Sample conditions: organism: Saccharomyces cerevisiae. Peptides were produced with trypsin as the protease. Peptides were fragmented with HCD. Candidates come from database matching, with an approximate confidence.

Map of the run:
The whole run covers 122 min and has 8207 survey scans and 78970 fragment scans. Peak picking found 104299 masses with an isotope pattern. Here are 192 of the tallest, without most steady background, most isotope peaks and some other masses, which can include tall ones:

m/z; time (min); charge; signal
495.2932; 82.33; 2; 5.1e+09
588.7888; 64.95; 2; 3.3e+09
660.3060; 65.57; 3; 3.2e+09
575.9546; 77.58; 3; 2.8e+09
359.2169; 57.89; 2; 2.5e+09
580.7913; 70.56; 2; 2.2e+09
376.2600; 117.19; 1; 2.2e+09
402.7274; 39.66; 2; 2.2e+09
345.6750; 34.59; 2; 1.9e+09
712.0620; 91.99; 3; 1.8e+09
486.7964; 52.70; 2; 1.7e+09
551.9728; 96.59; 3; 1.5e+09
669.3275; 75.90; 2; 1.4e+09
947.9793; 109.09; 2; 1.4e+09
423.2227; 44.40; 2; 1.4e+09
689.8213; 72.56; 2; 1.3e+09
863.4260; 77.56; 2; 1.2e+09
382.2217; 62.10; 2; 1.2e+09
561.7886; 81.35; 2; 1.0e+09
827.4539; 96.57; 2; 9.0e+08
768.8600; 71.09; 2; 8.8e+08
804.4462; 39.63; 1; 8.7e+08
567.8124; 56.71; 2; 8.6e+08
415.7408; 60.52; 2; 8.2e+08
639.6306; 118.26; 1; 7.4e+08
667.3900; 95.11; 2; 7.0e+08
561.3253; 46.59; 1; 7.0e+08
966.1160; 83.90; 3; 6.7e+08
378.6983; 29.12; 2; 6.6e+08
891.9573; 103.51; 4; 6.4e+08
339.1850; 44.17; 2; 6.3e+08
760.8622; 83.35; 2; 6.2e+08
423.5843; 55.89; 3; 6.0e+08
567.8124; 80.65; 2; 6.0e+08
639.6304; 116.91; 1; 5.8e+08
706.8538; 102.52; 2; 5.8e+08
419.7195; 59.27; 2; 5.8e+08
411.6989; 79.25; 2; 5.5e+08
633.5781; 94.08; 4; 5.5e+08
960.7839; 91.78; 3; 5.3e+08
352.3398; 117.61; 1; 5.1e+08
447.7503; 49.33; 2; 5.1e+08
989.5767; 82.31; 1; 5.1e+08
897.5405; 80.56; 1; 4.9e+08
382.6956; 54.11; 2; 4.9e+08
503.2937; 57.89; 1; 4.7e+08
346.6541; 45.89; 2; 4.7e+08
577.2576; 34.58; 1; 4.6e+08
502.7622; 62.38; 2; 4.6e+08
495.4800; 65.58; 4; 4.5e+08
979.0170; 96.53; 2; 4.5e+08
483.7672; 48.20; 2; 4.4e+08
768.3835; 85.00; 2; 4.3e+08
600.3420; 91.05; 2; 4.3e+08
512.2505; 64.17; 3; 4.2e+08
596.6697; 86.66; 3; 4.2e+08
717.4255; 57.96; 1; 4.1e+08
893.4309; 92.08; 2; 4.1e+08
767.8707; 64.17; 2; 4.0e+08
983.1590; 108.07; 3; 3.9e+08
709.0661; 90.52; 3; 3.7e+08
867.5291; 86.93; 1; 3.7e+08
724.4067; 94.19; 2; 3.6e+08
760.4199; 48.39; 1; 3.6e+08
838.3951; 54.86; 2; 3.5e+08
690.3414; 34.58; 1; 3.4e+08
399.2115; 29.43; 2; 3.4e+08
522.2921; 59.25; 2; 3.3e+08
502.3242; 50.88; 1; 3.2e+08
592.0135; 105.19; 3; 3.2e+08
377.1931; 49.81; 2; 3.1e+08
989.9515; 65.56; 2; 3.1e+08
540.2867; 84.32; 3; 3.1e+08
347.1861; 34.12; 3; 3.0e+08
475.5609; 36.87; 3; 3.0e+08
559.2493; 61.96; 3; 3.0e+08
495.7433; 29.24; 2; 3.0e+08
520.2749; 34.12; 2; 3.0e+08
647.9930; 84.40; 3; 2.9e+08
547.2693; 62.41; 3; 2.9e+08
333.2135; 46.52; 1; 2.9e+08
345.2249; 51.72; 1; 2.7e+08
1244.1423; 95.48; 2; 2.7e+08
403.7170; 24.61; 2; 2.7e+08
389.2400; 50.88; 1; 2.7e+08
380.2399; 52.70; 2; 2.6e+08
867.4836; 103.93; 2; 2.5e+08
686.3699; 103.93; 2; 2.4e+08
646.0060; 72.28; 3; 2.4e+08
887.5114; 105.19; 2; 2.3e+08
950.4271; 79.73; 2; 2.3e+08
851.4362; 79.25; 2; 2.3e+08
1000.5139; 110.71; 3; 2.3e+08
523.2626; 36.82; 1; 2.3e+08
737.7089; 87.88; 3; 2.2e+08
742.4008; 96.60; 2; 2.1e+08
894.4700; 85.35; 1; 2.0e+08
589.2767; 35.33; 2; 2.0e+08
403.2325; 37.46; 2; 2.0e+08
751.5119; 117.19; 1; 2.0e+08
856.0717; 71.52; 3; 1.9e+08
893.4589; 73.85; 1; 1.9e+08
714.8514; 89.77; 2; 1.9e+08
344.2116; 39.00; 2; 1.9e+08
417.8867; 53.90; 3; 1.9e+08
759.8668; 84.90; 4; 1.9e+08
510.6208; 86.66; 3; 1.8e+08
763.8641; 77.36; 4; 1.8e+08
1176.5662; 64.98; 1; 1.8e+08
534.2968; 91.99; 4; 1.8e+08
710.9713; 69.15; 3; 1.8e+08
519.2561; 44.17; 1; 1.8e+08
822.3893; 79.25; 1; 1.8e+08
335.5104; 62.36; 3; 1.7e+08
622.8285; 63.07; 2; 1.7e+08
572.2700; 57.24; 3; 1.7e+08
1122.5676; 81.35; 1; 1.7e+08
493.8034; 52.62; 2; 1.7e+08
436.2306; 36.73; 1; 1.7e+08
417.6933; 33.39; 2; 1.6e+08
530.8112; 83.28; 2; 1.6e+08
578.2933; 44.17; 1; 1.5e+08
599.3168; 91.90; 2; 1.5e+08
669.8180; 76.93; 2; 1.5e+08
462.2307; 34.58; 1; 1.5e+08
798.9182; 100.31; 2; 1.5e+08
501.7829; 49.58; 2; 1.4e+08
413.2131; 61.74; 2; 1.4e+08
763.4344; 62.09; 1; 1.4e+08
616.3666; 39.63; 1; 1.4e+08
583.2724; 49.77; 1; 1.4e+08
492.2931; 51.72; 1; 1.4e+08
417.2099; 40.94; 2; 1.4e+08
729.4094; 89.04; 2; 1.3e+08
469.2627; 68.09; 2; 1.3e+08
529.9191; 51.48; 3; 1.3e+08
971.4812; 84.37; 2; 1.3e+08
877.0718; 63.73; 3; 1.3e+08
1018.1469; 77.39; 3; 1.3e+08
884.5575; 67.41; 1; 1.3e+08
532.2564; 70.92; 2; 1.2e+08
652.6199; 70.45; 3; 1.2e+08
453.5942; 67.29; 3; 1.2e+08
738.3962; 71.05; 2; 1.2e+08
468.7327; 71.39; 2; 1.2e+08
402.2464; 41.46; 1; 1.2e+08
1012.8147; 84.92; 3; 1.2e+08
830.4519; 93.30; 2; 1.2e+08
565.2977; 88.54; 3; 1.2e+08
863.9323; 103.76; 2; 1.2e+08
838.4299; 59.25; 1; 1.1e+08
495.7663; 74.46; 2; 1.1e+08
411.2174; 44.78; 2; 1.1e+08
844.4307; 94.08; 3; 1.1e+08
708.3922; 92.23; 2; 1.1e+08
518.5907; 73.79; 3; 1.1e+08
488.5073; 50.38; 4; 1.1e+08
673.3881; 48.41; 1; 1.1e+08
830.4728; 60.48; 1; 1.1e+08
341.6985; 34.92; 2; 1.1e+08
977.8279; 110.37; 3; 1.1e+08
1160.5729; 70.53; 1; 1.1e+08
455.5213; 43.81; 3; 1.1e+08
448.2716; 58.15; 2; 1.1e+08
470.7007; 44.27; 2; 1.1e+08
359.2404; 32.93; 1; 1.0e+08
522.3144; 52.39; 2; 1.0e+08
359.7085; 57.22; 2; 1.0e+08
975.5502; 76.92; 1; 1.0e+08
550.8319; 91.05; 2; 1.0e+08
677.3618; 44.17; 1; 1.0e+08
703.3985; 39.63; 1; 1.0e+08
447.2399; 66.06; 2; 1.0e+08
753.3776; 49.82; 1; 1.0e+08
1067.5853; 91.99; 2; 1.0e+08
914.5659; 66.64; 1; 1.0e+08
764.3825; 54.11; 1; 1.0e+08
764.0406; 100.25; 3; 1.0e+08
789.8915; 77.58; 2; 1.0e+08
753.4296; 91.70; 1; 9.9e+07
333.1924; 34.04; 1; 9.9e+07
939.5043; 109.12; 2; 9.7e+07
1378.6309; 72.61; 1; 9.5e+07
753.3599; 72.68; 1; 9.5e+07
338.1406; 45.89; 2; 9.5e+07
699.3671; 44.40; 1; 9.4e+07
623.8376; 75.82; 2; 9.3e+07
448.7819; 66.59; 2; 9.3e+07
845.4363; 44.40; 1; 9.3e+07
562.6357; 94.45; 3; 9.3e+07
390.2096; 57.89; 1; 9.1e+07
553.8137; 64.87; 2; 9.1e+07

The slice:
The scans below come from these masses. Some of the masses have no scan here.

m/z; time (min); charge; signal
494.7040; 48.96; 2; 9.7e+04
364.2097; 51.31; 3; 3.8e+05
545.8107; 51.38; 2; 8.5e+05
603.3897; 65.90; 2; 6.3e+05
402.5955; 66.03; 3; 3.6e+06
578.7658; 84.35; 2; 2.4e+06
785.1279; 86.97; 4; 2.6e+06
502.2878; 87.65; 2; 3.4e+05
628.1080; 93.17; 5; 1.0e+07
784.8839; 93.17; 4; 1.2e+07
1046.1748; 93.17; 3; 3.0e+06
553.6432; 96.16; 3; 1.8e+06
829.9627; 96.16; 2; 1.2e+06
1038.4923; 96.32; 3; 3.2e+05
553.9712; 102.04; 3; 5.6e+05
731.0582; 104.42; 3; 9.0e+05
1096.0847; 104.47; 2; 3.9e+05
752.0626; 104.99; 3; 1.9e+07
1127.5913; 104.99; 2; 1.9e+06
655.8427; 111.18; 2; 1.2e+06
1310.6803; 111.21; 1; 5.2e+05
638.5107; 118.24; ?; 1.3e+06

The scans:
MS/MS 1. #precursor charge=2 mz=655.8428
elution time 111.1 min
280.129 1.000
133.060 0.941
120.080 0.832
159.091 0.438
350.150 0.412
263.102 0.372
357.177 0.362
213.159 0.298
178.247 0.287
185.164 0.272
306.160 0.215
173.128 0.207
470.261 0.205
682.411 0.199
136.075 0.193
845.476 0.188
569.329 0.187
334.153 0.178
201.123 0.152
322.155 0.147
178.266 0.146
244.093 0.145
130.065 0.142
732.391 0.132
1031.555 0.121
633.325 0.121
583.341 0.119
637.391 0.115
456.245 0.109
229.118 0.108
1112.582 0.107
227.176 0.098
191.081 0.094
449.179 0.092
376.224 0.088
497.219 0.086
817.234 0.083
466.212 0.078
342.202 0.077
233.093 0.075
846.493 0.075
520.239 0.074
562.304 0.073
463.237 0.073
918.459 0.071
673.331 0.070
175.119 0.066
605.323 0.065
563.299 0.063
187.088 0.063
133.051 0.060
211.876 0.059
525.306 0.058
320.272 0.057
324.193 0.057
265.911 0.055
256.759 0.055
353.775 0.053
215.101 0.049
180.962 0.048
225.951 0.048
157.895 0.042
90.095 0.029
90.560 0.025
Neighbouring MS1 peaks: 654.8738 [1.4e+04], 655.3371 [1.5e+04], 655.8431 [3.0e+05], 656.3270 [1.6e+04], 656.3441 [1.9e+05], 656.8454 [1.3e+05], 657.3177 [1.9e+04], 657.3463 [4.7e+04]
Peptide: VLLDQIYWFN (high)
Assignments: imm. F (120.080) | y1 (133.060) | imm. Y (136.075) | imm. W (159.091) | a2 (185.164) | LD-CO internal (201.123) | b2 (213.159) | LL internal (227.176) | LD internal (229.118) | DQ internal (244.093) | y2-NH3 (263.102) | y2 (280.129) | WF-CO internal (306.160) | YW-CO internal (322.155) | WF internal (334.153) | LLD internal (342.202) | YW internal (350.150) | LDQ internal (357.177) | y3-NH3 (449.179) | IYW internal (463.237) | y3 (466.212) | LLDQ internal (470.261) | YWF internal (497.219) | DQIY internal (520.239) | b5 (569.329) | b6 (682.411) | b7 (845.476) | b8 (1031.555)

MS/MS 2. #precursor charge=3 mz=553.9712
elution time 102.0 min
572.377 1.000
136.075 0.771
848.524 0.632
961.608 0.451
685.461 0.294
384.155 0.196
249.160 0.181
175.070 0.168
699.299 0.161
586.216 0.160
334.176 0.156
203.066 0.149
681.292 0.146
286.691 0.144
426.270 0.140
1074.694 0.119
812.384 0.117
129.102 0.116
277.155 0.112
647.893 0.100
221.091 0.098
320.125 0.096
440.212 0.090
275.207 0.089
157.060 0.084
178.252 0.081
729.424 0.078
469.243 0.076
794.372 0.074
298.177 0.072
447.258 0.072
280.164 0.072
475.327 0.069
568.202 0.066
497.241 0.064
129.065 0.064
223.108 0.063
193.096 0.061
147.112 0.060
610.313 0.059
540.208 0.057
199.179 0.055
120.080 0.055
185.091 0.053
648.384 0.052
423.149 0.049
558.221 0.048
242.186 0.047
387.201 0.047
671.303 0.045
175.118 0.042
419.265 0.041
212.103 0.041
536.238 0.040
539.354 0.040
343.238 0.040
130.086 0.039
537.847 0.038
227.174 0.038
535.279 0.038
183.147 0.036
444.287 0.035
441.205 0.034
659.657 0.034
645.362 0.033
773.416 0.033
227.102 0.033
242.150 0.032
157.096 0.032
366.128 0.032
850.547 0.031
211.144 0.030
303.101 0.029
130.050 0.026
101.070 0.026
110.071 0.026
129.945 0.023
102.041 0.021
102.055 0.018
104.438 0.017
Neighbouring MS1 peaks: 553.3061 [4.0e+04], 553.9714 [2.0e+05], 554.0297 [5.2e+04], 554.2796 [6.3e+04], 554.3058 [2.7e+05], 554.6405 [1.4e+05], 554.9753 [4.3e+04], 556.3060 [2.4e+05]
Peptide: N[+0.9840]SYGYIIYLPSLKK (high)
Assignments: y1-H2O (129.102) | y1-NH3 (130.086) | imm. Y (136.075) | y1 (147.112) | PS-CO internal (157.096) | a2 (175.070) | LP-CO internal (183.147) | PS internal (185.091) | YG-CO internal (193.096) | II-CO internal (199.179) | b2 (203.066) | LP internal (211.144) | YG internal (221.091) | II internal (227.174) | LK internal (242.186) | YI-CO internal (249.160) | y2 (275.207) | YI internal (277.155) | LPS-H2O internal (280.164) | y5^2 (286.691) | LPS internal (298.177) | GYI internal (334.176) | y6^2 (343.238) | b3 (366.128) | YGY internal (384.155) | b4 (423.149) | PSLK internal (426.270) | GYII internal (447.258) | y4 (475.327) | YGYI internal (497.241) | y9^2 (537.847) | a5 (558.221) | b5-H2O (568.202) | y5 (572.377) | b5 (586.216) | y11^2 (647.893) | a6 (671.303) | b6-H2O (681.292) | y6 (685.461) | b6 (699.299) | y12^2 (729.424) | b7-H2O (794.372) | b7 (812.384) | y7 (848.524) | y8 (961.608) | y9 (1074.694)

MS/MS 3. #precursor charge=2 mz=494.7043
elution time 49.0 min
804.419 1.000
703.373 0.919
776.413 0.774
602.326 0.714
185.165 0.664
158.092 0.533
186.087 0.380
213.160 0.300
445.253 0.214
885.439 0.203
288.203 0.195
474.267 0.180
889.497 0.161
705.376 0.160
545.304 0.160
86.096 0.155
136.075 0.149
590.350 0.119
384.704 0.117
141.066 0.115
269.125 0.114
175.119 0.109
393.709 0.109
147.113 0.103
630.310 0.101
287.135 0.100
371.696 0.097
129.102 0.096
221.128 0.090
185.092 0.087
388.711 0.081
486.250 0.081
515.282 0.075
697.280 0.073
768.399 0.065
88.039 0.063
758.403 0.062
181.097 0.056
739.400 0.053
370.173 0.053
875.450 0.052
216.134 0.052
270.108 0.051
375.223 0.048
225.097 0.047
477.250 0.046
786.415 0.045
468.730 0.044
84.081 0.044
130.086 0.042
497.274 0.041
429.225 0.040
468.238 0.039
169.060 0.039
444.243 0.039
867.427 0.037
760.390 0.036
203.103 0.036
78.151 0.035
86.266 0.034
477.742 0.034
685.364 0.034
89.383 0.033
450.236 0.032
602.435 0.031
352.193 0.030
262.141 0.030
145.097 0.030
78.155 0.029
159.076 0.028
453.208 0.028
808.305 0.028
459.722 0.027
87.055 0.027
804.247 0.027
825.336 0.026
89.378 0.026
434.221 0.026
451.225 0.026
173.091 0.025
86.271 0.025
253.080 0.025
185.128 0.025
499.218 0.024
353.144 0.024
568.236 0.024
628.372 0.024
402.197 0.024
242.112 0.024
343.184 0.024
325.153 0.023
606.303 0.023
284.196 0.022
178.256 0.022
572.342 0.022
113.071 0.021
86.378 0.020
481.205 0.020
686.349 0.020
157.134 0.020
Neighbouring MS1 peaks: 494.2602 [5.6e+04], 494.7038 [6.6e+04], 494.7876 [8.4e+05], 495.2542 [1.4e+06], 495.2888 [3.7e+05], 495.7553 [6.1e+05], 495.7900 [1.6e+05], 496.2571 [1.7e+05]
Peptide: YQEDYDR (fairly high)
Assignments: imm. D (88.039) | imm. Y (136.075) | y1-NH3 (158.092) | y1 (175.119) | y3 (453.208) | y4 (568.236) | y5 (697.280) | y6-NH3 (808.305) | y6 (825.336)
Probably mixed in: VLADSKLDK (2+), giving y1 (147.113) | b2 (213.160) | y2 (262.141) | b3 (284.196) | y3 (375.223) | y5 (590.350) | y6 (705.376) | y7 (776.413) | y8 (889.497)

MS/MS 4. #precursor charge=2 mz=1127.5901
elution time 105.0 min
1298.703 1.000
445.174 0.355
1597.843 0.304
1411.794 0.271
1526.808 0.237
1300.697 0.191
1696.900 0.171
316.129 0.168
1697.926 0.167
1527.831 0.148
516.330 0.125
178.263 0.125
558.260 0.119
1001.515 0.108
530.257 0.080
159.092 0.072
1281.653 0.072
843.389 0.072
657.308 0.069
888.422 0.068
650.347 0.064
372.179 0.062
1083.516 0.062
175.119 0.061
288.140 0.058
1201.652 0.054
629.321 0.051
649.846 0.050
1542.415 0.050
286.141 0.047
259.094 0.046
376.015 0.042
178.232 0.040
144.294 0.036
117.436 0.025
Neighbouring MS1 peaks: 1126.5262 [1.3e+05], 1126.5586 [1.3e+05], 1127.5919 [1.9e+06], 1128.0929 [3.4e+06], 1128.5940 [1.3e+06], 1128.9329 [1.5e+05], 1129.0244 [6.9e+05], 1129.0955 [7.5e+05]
Peptide: WEEIVADLPSLLQEDNKVR (high)
Assignments: imm. W (159.092) | y1 (175.119) | EE internal (259.094) | VAD internal (286.141) | b2 (316.129) | EEI internal (372.179) | b3 (445.174) | y4 (516.330) | a4 (530.257) | b4 (558.260) | y11^2 (649.846) | y11^2 iso1 (650.347) | b7 (843.389) | y10 (1201.652) | y11 (1298.703) | y12 (1411.794) | y13 (1526.808) | y14 (1597.843) | y15 (1696.900)

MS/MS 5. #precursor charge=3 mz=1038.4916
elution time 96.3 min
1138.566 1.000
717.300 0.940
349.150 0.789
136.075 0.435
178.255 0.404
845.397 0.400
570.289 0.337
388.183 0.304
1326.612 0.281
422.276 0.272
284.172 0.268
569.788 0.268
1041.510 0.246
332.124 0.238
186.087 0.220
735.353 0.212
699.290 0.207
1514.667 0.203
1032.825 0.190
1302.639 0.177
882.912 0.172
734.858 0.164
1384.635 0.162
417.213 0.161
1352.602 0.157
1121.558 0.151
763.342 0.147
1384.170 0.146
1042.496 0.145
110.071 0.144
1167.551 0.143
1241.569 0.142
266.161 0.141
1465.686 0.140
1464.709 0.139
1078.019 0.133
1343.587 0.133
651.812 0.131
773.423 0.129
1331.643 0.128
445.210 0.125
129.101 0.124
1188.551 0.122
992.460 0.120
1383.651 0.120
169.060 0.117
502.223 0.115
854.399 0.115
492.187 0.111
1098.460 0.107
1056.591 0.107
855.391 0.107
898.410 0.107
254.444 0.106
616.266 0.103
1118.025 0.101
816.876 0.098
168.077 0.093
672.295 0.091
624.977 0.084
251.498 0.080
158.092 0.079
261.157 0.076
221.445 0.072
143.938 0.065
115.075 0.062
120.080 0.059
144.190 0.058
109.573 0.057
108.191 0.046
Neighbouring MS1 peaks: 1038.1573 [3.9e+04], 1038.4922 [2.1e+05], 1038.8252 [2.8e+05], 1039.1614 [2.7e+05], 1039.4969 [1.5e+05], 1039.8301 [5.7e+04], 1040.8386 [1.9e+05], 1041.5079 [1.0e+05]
Peptide: QGYLGNFVNNEIHYYYPPVKPQGC[+47.9847]HK (low)
Assignments: imm. H (110.071) | imm. F (120.080) | y1-H2O (129.101) | imm. Y (136.075) | a2 (158.092) | b2-H2O (168.077) | b2-NH3 (169.060) | b2 (186.087) | y2-H2O (266.161) | y2 (284.172) | b3-NH3 (332.124) | b3 (349.150) | PPVK internal (422.276) | b4-NH3 (445.210) | y4 (492.187) | y10^2 (569.788) | y10^2 iso1 (570.289) | b6-NH3 (616.266) | y6 (717.300) | b13-H2O^2 (734.858) | b13-H2O^2 iso1 (735.353) | b7-NH3 (763.342) | b14-NH3^2 (816.876) | y7 (845.397) | y14^2 (882.912) | b15-NH3^2 (898.410) | precursor-NH3^3 (1032.825) | y9 (1041.510) | y18^2 (1118.025) | y10 (1138.566) | y19^2 (1167.551) | b22-H2O^2 (1302.639) | y22^2 (1326.612) | b12-H2O (1331.643)

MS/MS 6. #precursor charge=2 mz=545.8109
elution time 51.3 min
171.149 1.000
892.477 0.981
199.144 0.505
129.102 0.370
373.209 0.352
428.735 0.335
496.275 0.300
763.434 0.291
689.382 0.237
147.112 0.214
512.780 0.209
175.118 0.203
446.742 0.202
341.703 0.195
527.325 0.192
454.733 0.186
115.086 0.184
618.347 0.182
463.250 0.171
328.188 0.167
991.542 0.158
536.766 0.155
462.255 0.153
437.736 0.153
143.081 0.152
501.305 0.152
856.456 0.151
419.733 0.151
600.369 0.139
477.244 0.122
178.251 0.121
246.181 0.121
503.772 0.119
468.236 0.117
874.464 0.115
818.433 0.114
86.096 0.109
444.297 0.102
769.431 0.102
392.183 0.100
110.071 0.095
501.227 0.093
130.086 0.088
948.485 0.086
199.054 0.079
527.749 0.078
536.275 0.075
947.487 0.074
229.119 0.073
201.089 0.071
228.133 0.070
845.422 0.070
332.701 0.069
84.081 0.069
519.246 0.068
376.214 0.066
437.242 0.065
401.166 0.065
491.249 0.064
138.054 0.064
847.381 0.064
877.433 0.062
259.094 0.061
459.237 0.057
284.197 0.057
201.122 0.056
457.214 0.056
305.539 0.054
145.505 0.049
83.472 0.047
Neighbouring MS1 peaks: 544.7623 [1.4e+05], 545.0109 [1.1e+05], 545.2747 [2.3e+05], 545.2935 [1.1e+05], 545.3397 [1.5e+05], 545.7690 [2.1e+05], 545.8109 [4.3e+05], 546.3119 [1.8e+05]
Peptide: VVEYVKPEK (high)
Assignments: imm. K-NH3 (84.081) | y1-H2O (129.102) | y1-NH3 (130.086) | y1 (147.112) | a2 (171.149) | b2 (199.144) | VE-CO internal (201.122) | VE internal (229.119) | b3 (328.188) | y3 (373.209) | VEY internal (392.183) | y7-H2O^2 (437.736) | y7^2 (446.742) | b4 (491.249) | y8^2 (496.275) | y4 (501.305) | y5 (600.369) | y6 (763.434) | y7-H2O (874.464) | y7 (892.477) | y8 (991.542)

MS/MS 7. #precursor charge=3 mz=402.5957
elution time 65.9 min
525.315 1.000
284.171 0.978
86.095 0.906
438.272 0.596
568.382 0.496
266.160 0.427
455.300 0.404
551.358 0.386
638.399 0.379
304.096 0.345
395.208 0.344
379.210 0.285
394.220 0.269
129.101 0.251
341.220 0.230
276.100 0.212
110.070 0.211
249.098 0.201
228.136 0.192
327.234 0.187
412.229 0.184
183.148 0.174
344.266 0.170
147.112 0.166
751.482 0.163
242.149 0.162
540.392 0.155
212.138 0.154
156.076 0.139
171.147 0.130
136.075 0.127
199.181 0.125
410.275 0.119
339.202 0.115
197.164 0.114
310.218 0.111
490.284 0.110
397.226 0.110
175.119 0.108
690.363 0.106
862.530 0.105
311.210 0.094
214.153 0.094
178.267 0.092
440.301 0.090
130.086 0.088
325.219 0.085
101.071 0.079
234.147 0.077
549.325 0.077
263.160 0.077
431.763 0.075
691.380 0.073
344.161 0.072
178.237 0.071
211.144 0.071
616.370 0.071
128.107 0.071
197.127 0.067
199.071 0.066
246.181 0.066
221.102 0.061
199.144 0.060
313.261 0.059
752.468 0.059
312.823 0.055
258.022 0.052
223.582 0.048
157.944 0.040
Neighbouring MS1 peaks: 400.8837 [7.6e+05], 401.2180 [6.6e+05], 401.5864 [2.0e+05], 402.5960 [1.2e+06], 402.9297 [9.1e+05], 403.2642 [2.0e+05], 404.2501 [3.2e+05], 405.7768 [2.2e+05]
Peptide: KVVQLILQHK (high)
Assignments: imm. L/I (86.095) | imm. Q (101.071) | imm. H (110.070) | y1-H2O (129.101) | y1-NH3 (130.086) | y1 (147.112) | VV-CO internal (171.147) | VV internal (199.144) | b2-NH3 (211.144) | QL-CO internal (214.153) | VQ internal (228.136) | QL internal (242.149) | y4^2 (263.160) | y2-H2O (266.160) | y2 (284.171) | b3-NH3 (310.218) | b3 (327.234) | VQL internal (341.220) | LQH internal (379.210) | y3-H2O (394.220) | y3-NH3 (395.208) | y3 (412.229) | y7-NH3^2 (431.763) | b4-NH3 (438.272) | b4 (455.300) | y4 (525.315) | b5-NH3 (551.358) | b5 (568.382) | y5 (638.399) | y6 (751.482)

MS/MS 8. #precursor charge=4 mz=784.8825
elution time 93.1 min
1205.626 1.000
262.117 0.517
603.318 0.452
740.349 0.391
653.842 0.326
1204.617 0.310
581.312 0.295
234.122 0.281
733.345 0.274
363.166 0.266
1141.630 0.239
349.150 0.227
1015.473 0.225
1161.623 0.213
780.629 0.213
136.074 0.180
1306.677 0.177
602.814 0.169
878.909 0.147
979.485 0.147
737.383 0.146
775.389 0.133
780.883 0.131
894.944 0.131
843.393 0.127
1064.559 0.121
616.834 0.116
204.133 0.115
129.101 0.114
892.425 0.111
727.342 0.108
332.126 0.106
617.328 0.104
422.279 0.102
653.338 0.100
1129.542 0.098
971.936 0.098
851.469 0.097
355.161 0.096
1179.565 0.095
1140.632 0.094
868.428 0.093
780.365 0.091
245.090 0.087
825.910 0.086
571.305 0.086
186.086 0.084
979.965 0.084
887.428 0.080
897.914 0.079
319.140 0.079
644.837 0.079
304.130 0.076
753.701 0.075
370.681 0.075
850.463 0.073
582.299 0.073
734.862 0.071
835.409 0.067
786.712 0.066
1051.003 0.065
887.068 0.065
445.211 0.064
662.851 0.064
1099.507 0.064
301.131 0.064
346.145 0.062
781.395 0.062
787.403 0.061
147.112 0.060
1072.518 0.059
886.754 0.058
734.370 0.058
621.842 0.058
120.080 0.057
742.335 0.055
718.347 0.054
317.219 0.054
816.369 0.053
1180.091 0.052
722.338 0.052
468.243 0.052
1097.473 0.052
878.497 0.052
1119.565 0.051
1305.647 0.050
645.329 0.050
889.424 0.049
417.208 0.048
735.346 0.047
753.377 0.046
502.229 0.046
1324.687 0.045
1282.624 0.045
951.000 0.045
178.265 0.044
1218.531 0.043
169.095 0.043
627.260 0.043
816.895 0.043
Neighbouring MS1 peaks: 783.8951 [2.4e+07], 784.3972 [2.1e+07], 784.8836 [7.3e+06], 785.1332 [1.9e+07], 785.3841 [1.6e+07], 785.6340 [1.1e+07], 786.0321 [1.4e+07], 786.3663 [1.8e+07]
Peptide: QGYLGNFVNNEIHYYYPPVKPQGC[+71.0371]HK (fairly high)
Assignments: imm. F (120.080) | y1-H2O (129.101) | imm. Y (136.074) | y1 (147.112) | b2 (186.086) | GNF internal (319.140) | b3-NH3 (332.126) | b3 (349.150) | y6^2 (370.681) | b4-NH3 (445.211) | b5-NH3 (502.229) | y10^2 (581.312) | y11^2 (662.851) | b13-H2O^2 (734.862) | b13-NH3^2 (735.346) | y6 (740.349) | y18^3 (753.377) | b7 (780.365) | precursor-NH3^4 (780.629) | precursor-NH3^4 iso1 (780.883) | b14-H2O^2 (816.369) | y13^2 (825.910) | y20^3 (835.409) | y22^3 (892.425) | b15-H2O^2 (897.914) | y9 (1064.559) | y17^2 (1072.518) | y18^2 (1129.542) | y10 (1161.623) | b11-H2O (1218.531) | y11 (1324.687)

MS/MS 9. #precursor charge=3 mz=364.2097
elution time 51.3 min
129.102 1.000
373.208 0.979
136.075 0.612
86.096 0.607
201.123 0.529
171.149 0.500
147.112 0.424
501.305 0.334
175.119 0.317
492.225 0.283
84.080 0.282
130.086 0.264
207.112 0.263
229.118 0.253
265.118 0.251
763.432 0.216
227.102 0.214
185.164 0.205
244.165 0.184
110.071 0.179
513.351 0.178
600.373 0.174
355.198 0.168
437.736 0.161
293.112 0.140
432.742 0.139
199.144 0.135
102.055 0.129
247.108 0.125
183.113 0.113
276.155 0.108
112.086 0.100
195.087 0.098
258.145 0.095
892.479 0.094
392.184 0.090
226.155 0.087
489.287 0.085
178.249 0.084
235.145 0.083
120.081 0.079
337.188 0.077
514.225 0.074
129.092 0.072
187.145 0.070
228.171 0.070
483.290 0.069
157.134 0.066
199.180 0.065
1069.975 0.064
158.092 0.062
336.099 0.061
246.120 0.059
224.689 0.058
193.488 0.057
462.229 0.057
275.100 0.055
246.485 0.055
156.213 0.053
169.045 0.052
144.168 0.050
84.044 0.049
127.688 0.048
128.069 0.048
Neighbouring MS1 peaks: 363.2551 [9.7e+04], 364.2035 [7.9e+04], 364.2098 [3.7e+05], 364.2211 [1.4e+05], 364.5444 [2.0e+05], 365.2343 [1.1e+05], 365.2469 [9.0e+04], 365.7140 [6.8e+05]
Same neutral mass as scan 6, at another charge and at about the same time. The peaks in common include scan 6's b2, y1, y3, y4, y5, y6 and y7.
Peptide: VVEYVKPEK (high)
Assignments: imm. E-H2O (84.044) | imm. K-NH3 (84.080) | imm. E (102.055) | y1-H2O (129.102) | y1-NH3 (130.086) | imm. Y (136.075) | y1 (147.112) | a2 (171.149) | b2 (199.144) | y2-H2O (258.145) | y2 (276.155) | y3-H2O (355.198) | y3 (373.208) | VEY internal (392.184) | y7-H2O^2 (437.736) | y4-H2O (483.290) | y4 (501.305) | y5 (600.373) | y6 (763.432) | y7 (892.479)

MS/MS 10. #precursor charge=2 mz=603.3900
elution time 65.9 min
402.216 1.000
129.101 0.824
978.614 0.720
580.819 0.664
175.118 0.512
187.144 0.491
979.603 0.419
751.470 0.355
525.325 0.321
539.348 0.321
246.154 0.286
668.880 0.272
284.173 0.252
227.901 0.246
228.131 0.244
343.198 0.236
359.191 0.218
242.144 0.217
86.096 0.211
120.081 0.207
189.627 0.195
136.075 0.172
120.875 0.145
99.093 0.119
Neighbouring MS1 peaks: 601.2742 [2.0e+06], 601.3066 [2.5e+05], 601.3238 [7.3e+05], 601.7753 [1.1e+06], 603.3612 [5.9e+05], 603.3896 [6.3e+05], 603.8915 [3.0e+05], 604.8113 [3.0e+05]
Same neutral mass as scan 7, in a different charge state and at about the same time. Recurring here: that scan's y2, y4 and y6.
Peptide: KVVQLILQHK (high)
Assignments: imm. L/I (86.096) | y1-H2O (129.101) | y2 (284.173) | y4 (525.325) | y9^2 (539.348) | y6 (751.470) | y8 (978.614)

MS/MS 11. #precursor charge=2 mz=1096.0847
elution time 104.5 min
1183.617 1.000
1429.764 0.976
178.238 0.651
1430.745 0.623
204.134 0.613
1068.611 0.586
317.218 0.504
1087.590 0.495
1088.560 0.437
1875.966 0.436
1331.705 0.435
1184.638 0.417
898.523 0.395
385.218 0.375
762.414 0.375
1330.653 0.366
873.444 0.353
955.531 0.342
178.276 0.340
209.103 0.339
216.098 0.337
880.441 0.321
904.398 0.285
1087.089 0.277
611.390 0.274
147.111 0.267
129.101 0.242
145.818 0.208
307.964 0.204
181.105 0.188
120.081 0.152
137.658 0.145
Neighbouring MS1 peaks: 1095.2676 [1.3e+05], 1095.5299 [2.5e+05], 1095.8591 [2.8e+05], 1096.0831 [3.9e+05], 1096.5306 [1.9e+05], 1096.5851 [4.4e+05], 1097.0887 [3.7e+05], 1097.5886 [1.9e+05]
Peptide: RIDLLSAEGIDFVTNTEIGK (high)
Assignments: imm. F (120.081) | y1-H2O (129.101) | y1 (147.111) | y2 (204.134) | TN internal (216.098) | y3 (317.218) | b3 (385.218) | b5 (611.390) | y7 (762.414) | b16^2 (873.444) | b9 (955.531) | b10 (1068.611) | precursor-H2O^2 (1087.089) | precursor-NH3^2 (1087.590) | b11 (1183.617) | b13 (1429.764)

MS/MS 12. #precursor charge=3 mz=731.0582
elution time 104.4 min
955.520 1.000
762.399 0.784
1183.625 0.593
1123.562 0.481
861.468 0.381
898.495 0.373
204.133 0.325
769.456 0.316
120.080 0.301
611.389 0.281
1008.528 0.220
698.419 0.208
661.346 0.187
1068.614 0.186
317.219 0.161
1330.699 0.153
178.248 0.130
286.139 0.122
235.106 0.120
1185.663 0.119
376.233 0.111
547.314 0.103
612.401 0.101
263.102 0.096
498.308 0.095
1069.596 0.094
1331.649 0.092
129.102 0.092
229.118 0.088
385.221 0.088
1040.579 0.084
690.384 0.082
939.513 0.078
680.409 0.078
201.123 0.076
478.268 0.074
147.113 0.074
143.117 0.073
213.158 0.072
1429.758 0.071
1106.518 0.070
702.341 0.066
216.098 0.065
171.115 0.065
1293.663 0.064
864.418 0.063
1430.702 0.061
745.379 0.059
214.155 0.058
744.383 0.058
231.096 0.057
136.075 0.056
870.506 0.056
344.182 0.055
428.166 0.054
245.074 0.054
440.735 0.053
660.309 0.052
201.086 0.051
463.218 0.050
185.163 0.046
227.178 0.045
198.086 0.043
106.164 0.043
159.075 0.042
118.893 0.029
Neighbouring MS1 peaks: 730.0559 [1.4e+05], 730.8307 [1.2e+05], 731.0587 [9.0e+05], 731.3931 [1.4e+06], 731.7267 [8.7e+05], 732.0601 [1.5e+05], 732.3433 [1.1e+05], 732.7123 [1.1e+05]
Same neutral mass as scan 11, in a different charge state and at about the same time. Recurring here: scan 11's b9, b10, b11, b13, y1, y2, y3 and y7.
Peptide: RIDLLSAEGIDFVTNTEIGK (high)
Assignments: imm. F (120.080) | y1-H2O (129.102) | GI-CO internal (143.117) | y1 (147.113) | SA internal (159.075) | GI internal (171.115) | TN-H2O internal (198.086) | AE internal (201.086) | LS internal (201.123) | y2 (204.133) | TN internal (216.098) | ID internal (229.118) | TE internal (231.096) | DF-CO internal (235.106) | DF internal (263.102) | GID internal (286.139) | y3 (317.219) | TEI internal (344.182) | b7-H2O^2 (376.233) | b3 (385.221) | DFVT internal (463.218) | b9^2 (478.268) | b4 (498.308) | y5 (547.314) | b5 (611.389) | y6 (661.346) | b6-H2O (680.409) | b6 (698.419) | y7-H2O (744.383) | y7-NH3 (745.379) | y7 (762.399) | b7 (769.456) | y8 (861.468) | a8 (870.506) | b8 (898.495) | b9 (955.520) | y9 (1008.528) | b10 (1068.614) | y10-NH3 (1106.518) | y10 (1123.562) | b11 (1183.625) | y12 (1293.663) | b12 (1330.699) | b13 (1429.758)

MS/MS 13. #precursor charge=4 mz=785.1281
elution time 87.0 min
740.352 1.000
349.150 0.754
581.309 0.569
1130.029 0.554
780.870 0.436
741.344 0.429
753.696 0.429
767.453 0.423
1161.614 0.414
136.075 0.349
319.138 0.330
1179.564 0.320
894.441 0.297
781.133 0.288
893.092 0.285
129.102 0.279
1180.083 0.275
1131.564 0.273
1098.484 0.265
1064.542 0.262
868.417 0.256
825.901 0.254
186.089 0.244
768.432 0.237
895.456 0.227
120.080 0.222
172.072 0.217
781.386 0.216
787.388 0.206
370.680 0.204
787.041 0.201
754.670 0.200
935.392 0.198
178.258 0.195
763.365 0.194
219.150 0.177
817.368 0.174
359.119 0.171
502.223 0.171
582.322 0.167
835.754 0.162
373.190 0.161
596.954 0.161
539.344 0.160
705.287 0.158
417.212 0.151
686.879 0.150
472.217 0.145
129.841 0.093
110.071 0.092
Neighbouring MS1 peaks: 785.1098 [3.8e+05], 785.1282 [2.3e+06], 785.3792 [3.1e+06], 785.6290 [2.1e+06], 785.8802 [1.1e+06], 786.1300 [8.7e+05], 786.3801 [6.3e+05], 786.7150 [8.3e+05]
Peptide: QGYLGNFVN[+0.9840]NEIHYYYPPVKPQGC[+71.0371]HK (low); or QGYLGNFVNN[+0.9840]EIHYYYPPVKPQGC[+71.0371]HK (low)
Too few site-determining ions to place the modification firmly.
Assignments, taking the likeliest candidate: imm. H (110.071) | imm. F (120.080) | y1-H2O (129.102) | imm. Y (136.075) | GN internal (172.072) | b2 (186.089) | GNF internal (319.138) | b3 (349.150) | N[+0.9840]NE internal (359.119) | y6^2 (370.680) | b5-NH3 (502.223) | y10^2 (581.309) | y6 (740.352) | y18^3 (753.696) | precursor-NH3^4 (780.870) | b14-NH3^2 (817.368) | y13^2 (825.901) | y20^3 (835.754) | y14^2 (894.441) | y18^2 (1130.029) | y10 (1161.614) | y19^2 (1179.564)

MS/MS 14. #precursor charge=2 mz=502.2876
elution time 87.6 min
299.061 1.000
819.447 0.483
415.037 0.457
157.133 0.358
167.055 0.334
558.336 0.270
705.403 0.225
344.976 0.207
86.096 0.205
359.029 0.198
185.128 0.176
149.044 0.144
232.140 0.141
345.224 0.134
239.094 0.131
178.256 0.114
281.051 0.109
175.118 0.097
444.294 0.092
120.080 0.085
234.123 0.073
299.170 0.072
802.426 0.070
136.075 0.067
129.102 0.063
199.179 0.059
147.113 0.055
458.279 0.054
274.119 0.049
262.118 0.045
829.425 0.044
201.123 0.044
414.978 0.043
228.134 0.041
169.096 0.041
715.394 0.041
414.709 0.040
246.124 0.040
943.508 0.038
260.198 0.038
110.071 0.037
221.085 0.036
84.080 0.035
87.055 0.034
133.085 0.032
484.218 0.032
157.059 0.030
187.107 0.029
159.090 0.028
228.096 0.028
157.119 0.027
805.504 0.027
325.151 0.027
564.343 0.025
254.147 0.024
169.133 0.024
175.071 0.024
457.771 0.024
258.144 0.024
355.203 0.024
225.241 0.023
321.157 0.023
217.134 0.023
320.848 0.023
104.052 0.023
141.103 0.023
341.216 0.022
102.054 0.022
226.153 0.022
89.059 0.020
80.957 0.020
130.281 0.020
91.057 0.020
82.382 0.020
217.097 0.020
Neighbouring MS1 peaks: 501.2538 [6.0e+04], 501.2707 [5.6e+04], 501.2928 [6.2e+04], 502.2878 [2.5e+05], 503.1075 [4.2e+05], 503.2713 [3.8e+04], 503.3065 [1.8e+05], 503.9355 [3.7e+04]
Peptide: ALNFNVIGR (high)
Assignments: imm. L/I (86.096) | imm. N (87.055) | imm. F (120.080) | a2 (157.133) | y1 (175.118) | b2 (185.128) | y2 (232.140) | b3 (299.170) | y3 (345.224) | y4 (444.294) | y5 (558.336) | y6 (705.403) | y7-NH3 (802.426) | y7 (819.447)

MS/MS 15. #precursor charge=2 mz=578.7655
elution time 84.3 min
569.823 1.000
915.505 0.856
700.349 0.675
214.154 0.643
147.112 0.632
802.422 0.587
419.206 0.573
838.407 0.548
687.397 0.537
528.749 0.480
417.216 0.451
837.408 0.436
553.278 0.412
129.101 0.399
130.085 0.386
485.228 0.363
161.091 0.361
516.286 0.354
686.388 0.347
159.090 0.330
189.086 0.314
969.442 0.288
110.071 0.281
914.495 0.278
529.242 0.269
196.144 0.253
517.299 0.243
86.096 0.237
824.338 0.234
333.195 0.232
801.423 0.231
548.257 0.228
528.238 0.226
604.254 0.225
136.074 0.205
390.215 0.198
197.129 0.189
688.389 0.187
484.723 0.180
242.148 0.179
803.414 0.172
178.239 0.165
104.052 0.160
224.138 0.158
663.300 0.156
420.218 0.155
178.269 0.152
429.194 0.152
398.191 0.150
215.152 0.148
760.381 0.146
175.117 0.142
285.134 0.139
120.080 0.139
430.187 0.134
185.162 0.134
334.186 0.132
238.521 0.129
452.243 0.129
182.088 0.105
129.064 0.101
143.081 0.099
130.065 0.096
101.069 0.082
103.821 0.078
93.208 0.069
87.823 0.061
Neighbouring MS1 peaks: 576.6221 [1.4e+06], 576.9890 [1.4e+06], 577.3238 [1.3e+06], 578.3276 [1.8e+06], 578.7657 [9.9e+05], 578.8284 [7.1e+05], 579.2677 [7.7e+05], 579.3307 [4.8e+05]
Peptide: TSMHFYGWK (high)
Assignments: imm. M (104.052) | imm. H (110.071) | imm. F (120.080) | y1-H2O (129.101) | y1-NH3 (130.085) | imm. Y (136.074) | y1 (147.112) | imm. W (159.090) | a2 (161.091) | b2 (189.086) | y2 (333.195) | y3 (390.215) | y6^2 (419.206) | y7^2 (484.723) | y8^2 (528.238) | y4 (553.278) | b5 (604.254) | y5 (700.349) | b7 (824.338) | y6 (837.408)

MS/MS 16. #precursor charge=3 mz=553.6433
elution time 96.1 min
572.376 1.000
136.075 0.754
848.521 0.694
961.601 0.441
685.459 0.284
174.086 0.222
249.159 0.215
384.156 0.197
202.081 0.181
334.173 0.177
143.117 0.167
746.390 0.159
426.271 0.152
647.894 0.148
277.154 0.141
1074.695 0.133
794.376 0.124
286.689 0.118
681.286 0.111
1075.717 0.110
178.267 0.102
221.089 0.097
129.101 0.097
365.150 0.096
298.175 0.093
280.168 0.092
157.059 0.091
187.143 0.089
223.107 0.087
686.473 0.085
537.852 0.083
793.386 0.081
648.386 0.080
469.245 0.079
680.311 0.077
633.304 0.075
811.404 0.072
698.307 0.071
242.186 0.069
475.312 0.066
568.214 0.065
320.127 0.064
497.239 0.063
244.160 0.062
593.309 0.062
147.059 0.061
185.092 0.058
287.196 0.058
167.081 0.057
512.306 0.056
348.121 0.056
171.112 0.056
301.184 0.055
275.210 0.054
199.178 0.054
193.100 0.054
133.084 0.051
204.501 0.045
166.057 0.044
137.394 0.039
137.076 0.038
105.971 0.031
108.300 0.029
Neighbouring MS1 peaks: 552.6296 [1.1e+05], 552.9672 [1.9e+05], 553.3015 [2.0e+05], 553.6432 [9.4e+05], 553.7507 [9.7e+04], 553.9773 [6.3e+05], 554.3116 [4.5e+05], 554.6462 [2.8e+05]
Relative to scan 2, this peptide measures about 0.98 Da lighter. Shared peaks include that scan's y5, y5^2, y6, y7, y8, y9, y9^2 and y11^2. Moved by the same mass: scan 2's b2 to 202.081, b3 to 365.150, b6 to 698.307, b7 to 811.404.
Peptide: NSYGYIIYLPSLKK (high)
Assignments: y1-H2O (129.101) | imm. Y (136.075) | imm. Y iso1 (137.076) | PS-H2O internal (167.081) | a2 (174.086) | PS internal (185.092) | b2 (202.081) | LK internal (242.186) | YI-CO internal (249.159) | y2 (275.210) | YI internal (277.154) | y5^2 (286.689) | LPS internal (298.175) | GYI internal (334.173) | b3-NH3 (348.121) | b3 (365.150) | YGY internal (384.156) | PSLK internal (426.271) | YGYI internal (497.239) | y9^2 (537.852) | b5-NH3 (568.214) | y5 (572.376) | y11^2 (647.894) | b6-H2O (680.311) | b6-NH3 (681.286) | y6 (685.459) | b6 (698.307) | b7-H2O (793.386) | b7-NH3 (794.376) | b7 (811.404) | y7 (848.521) | y8 (961.601) | y9 (1074.695)

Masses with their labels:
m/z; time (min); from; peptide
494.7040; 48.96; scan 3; YQEDYDR
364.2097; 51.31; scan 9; VVEYVKPEK
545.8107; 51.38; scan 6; VVEYVKPEK
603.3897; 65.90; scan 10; KVVQLILQHK
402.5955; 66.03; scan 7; KVVQLILQHK
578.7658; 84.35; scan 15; TSMHFYGWK
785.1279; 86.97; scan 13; QGYLGNFVN[+0.9840]NEIHYYYPPVKPQGC[+71.0371]HK (site uncertain)
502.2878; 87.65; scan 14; ALNFNVIGR
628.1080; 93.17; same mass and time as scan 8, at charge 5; QGYLGNFVNNEIHYYYPPVKPQGC[+71.0371]HK
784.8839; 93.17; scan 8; QGYLGNFVNNEIHYYYPPVKPQGC[+71.0371]HK
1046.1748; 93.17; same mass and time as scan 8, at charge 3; QGYLGNFVNNEIHYYYPPVKPQGC[+71.0371]HK
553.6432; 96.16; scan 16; NSYGYIIYLPSLKK
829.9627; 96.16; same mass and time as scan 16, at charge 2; NSYGYIIYLPSLKK
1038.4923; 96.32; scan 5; QGYLGNFVNNEIHYYYPPVKPQGC[+47.9847]HK (only a guess)
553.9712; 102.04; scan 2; N[+0.9840]SYGYIIYLPSLKK
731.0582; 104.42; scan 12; RIDLLSAEGIDFVTNTEIGK
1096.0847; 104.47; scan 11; RIDLLSAEGIDFVTNTEIGK
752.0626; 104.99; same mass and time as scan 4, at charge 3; WEEIVADLPSLLQEDNKVR
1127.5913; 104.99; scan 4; WEEIVADLPSLLQEDNKVR
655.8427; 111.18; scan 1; VLLDQIYWFN
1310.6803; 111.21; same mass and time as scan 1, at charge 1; VLLDQIYWFN
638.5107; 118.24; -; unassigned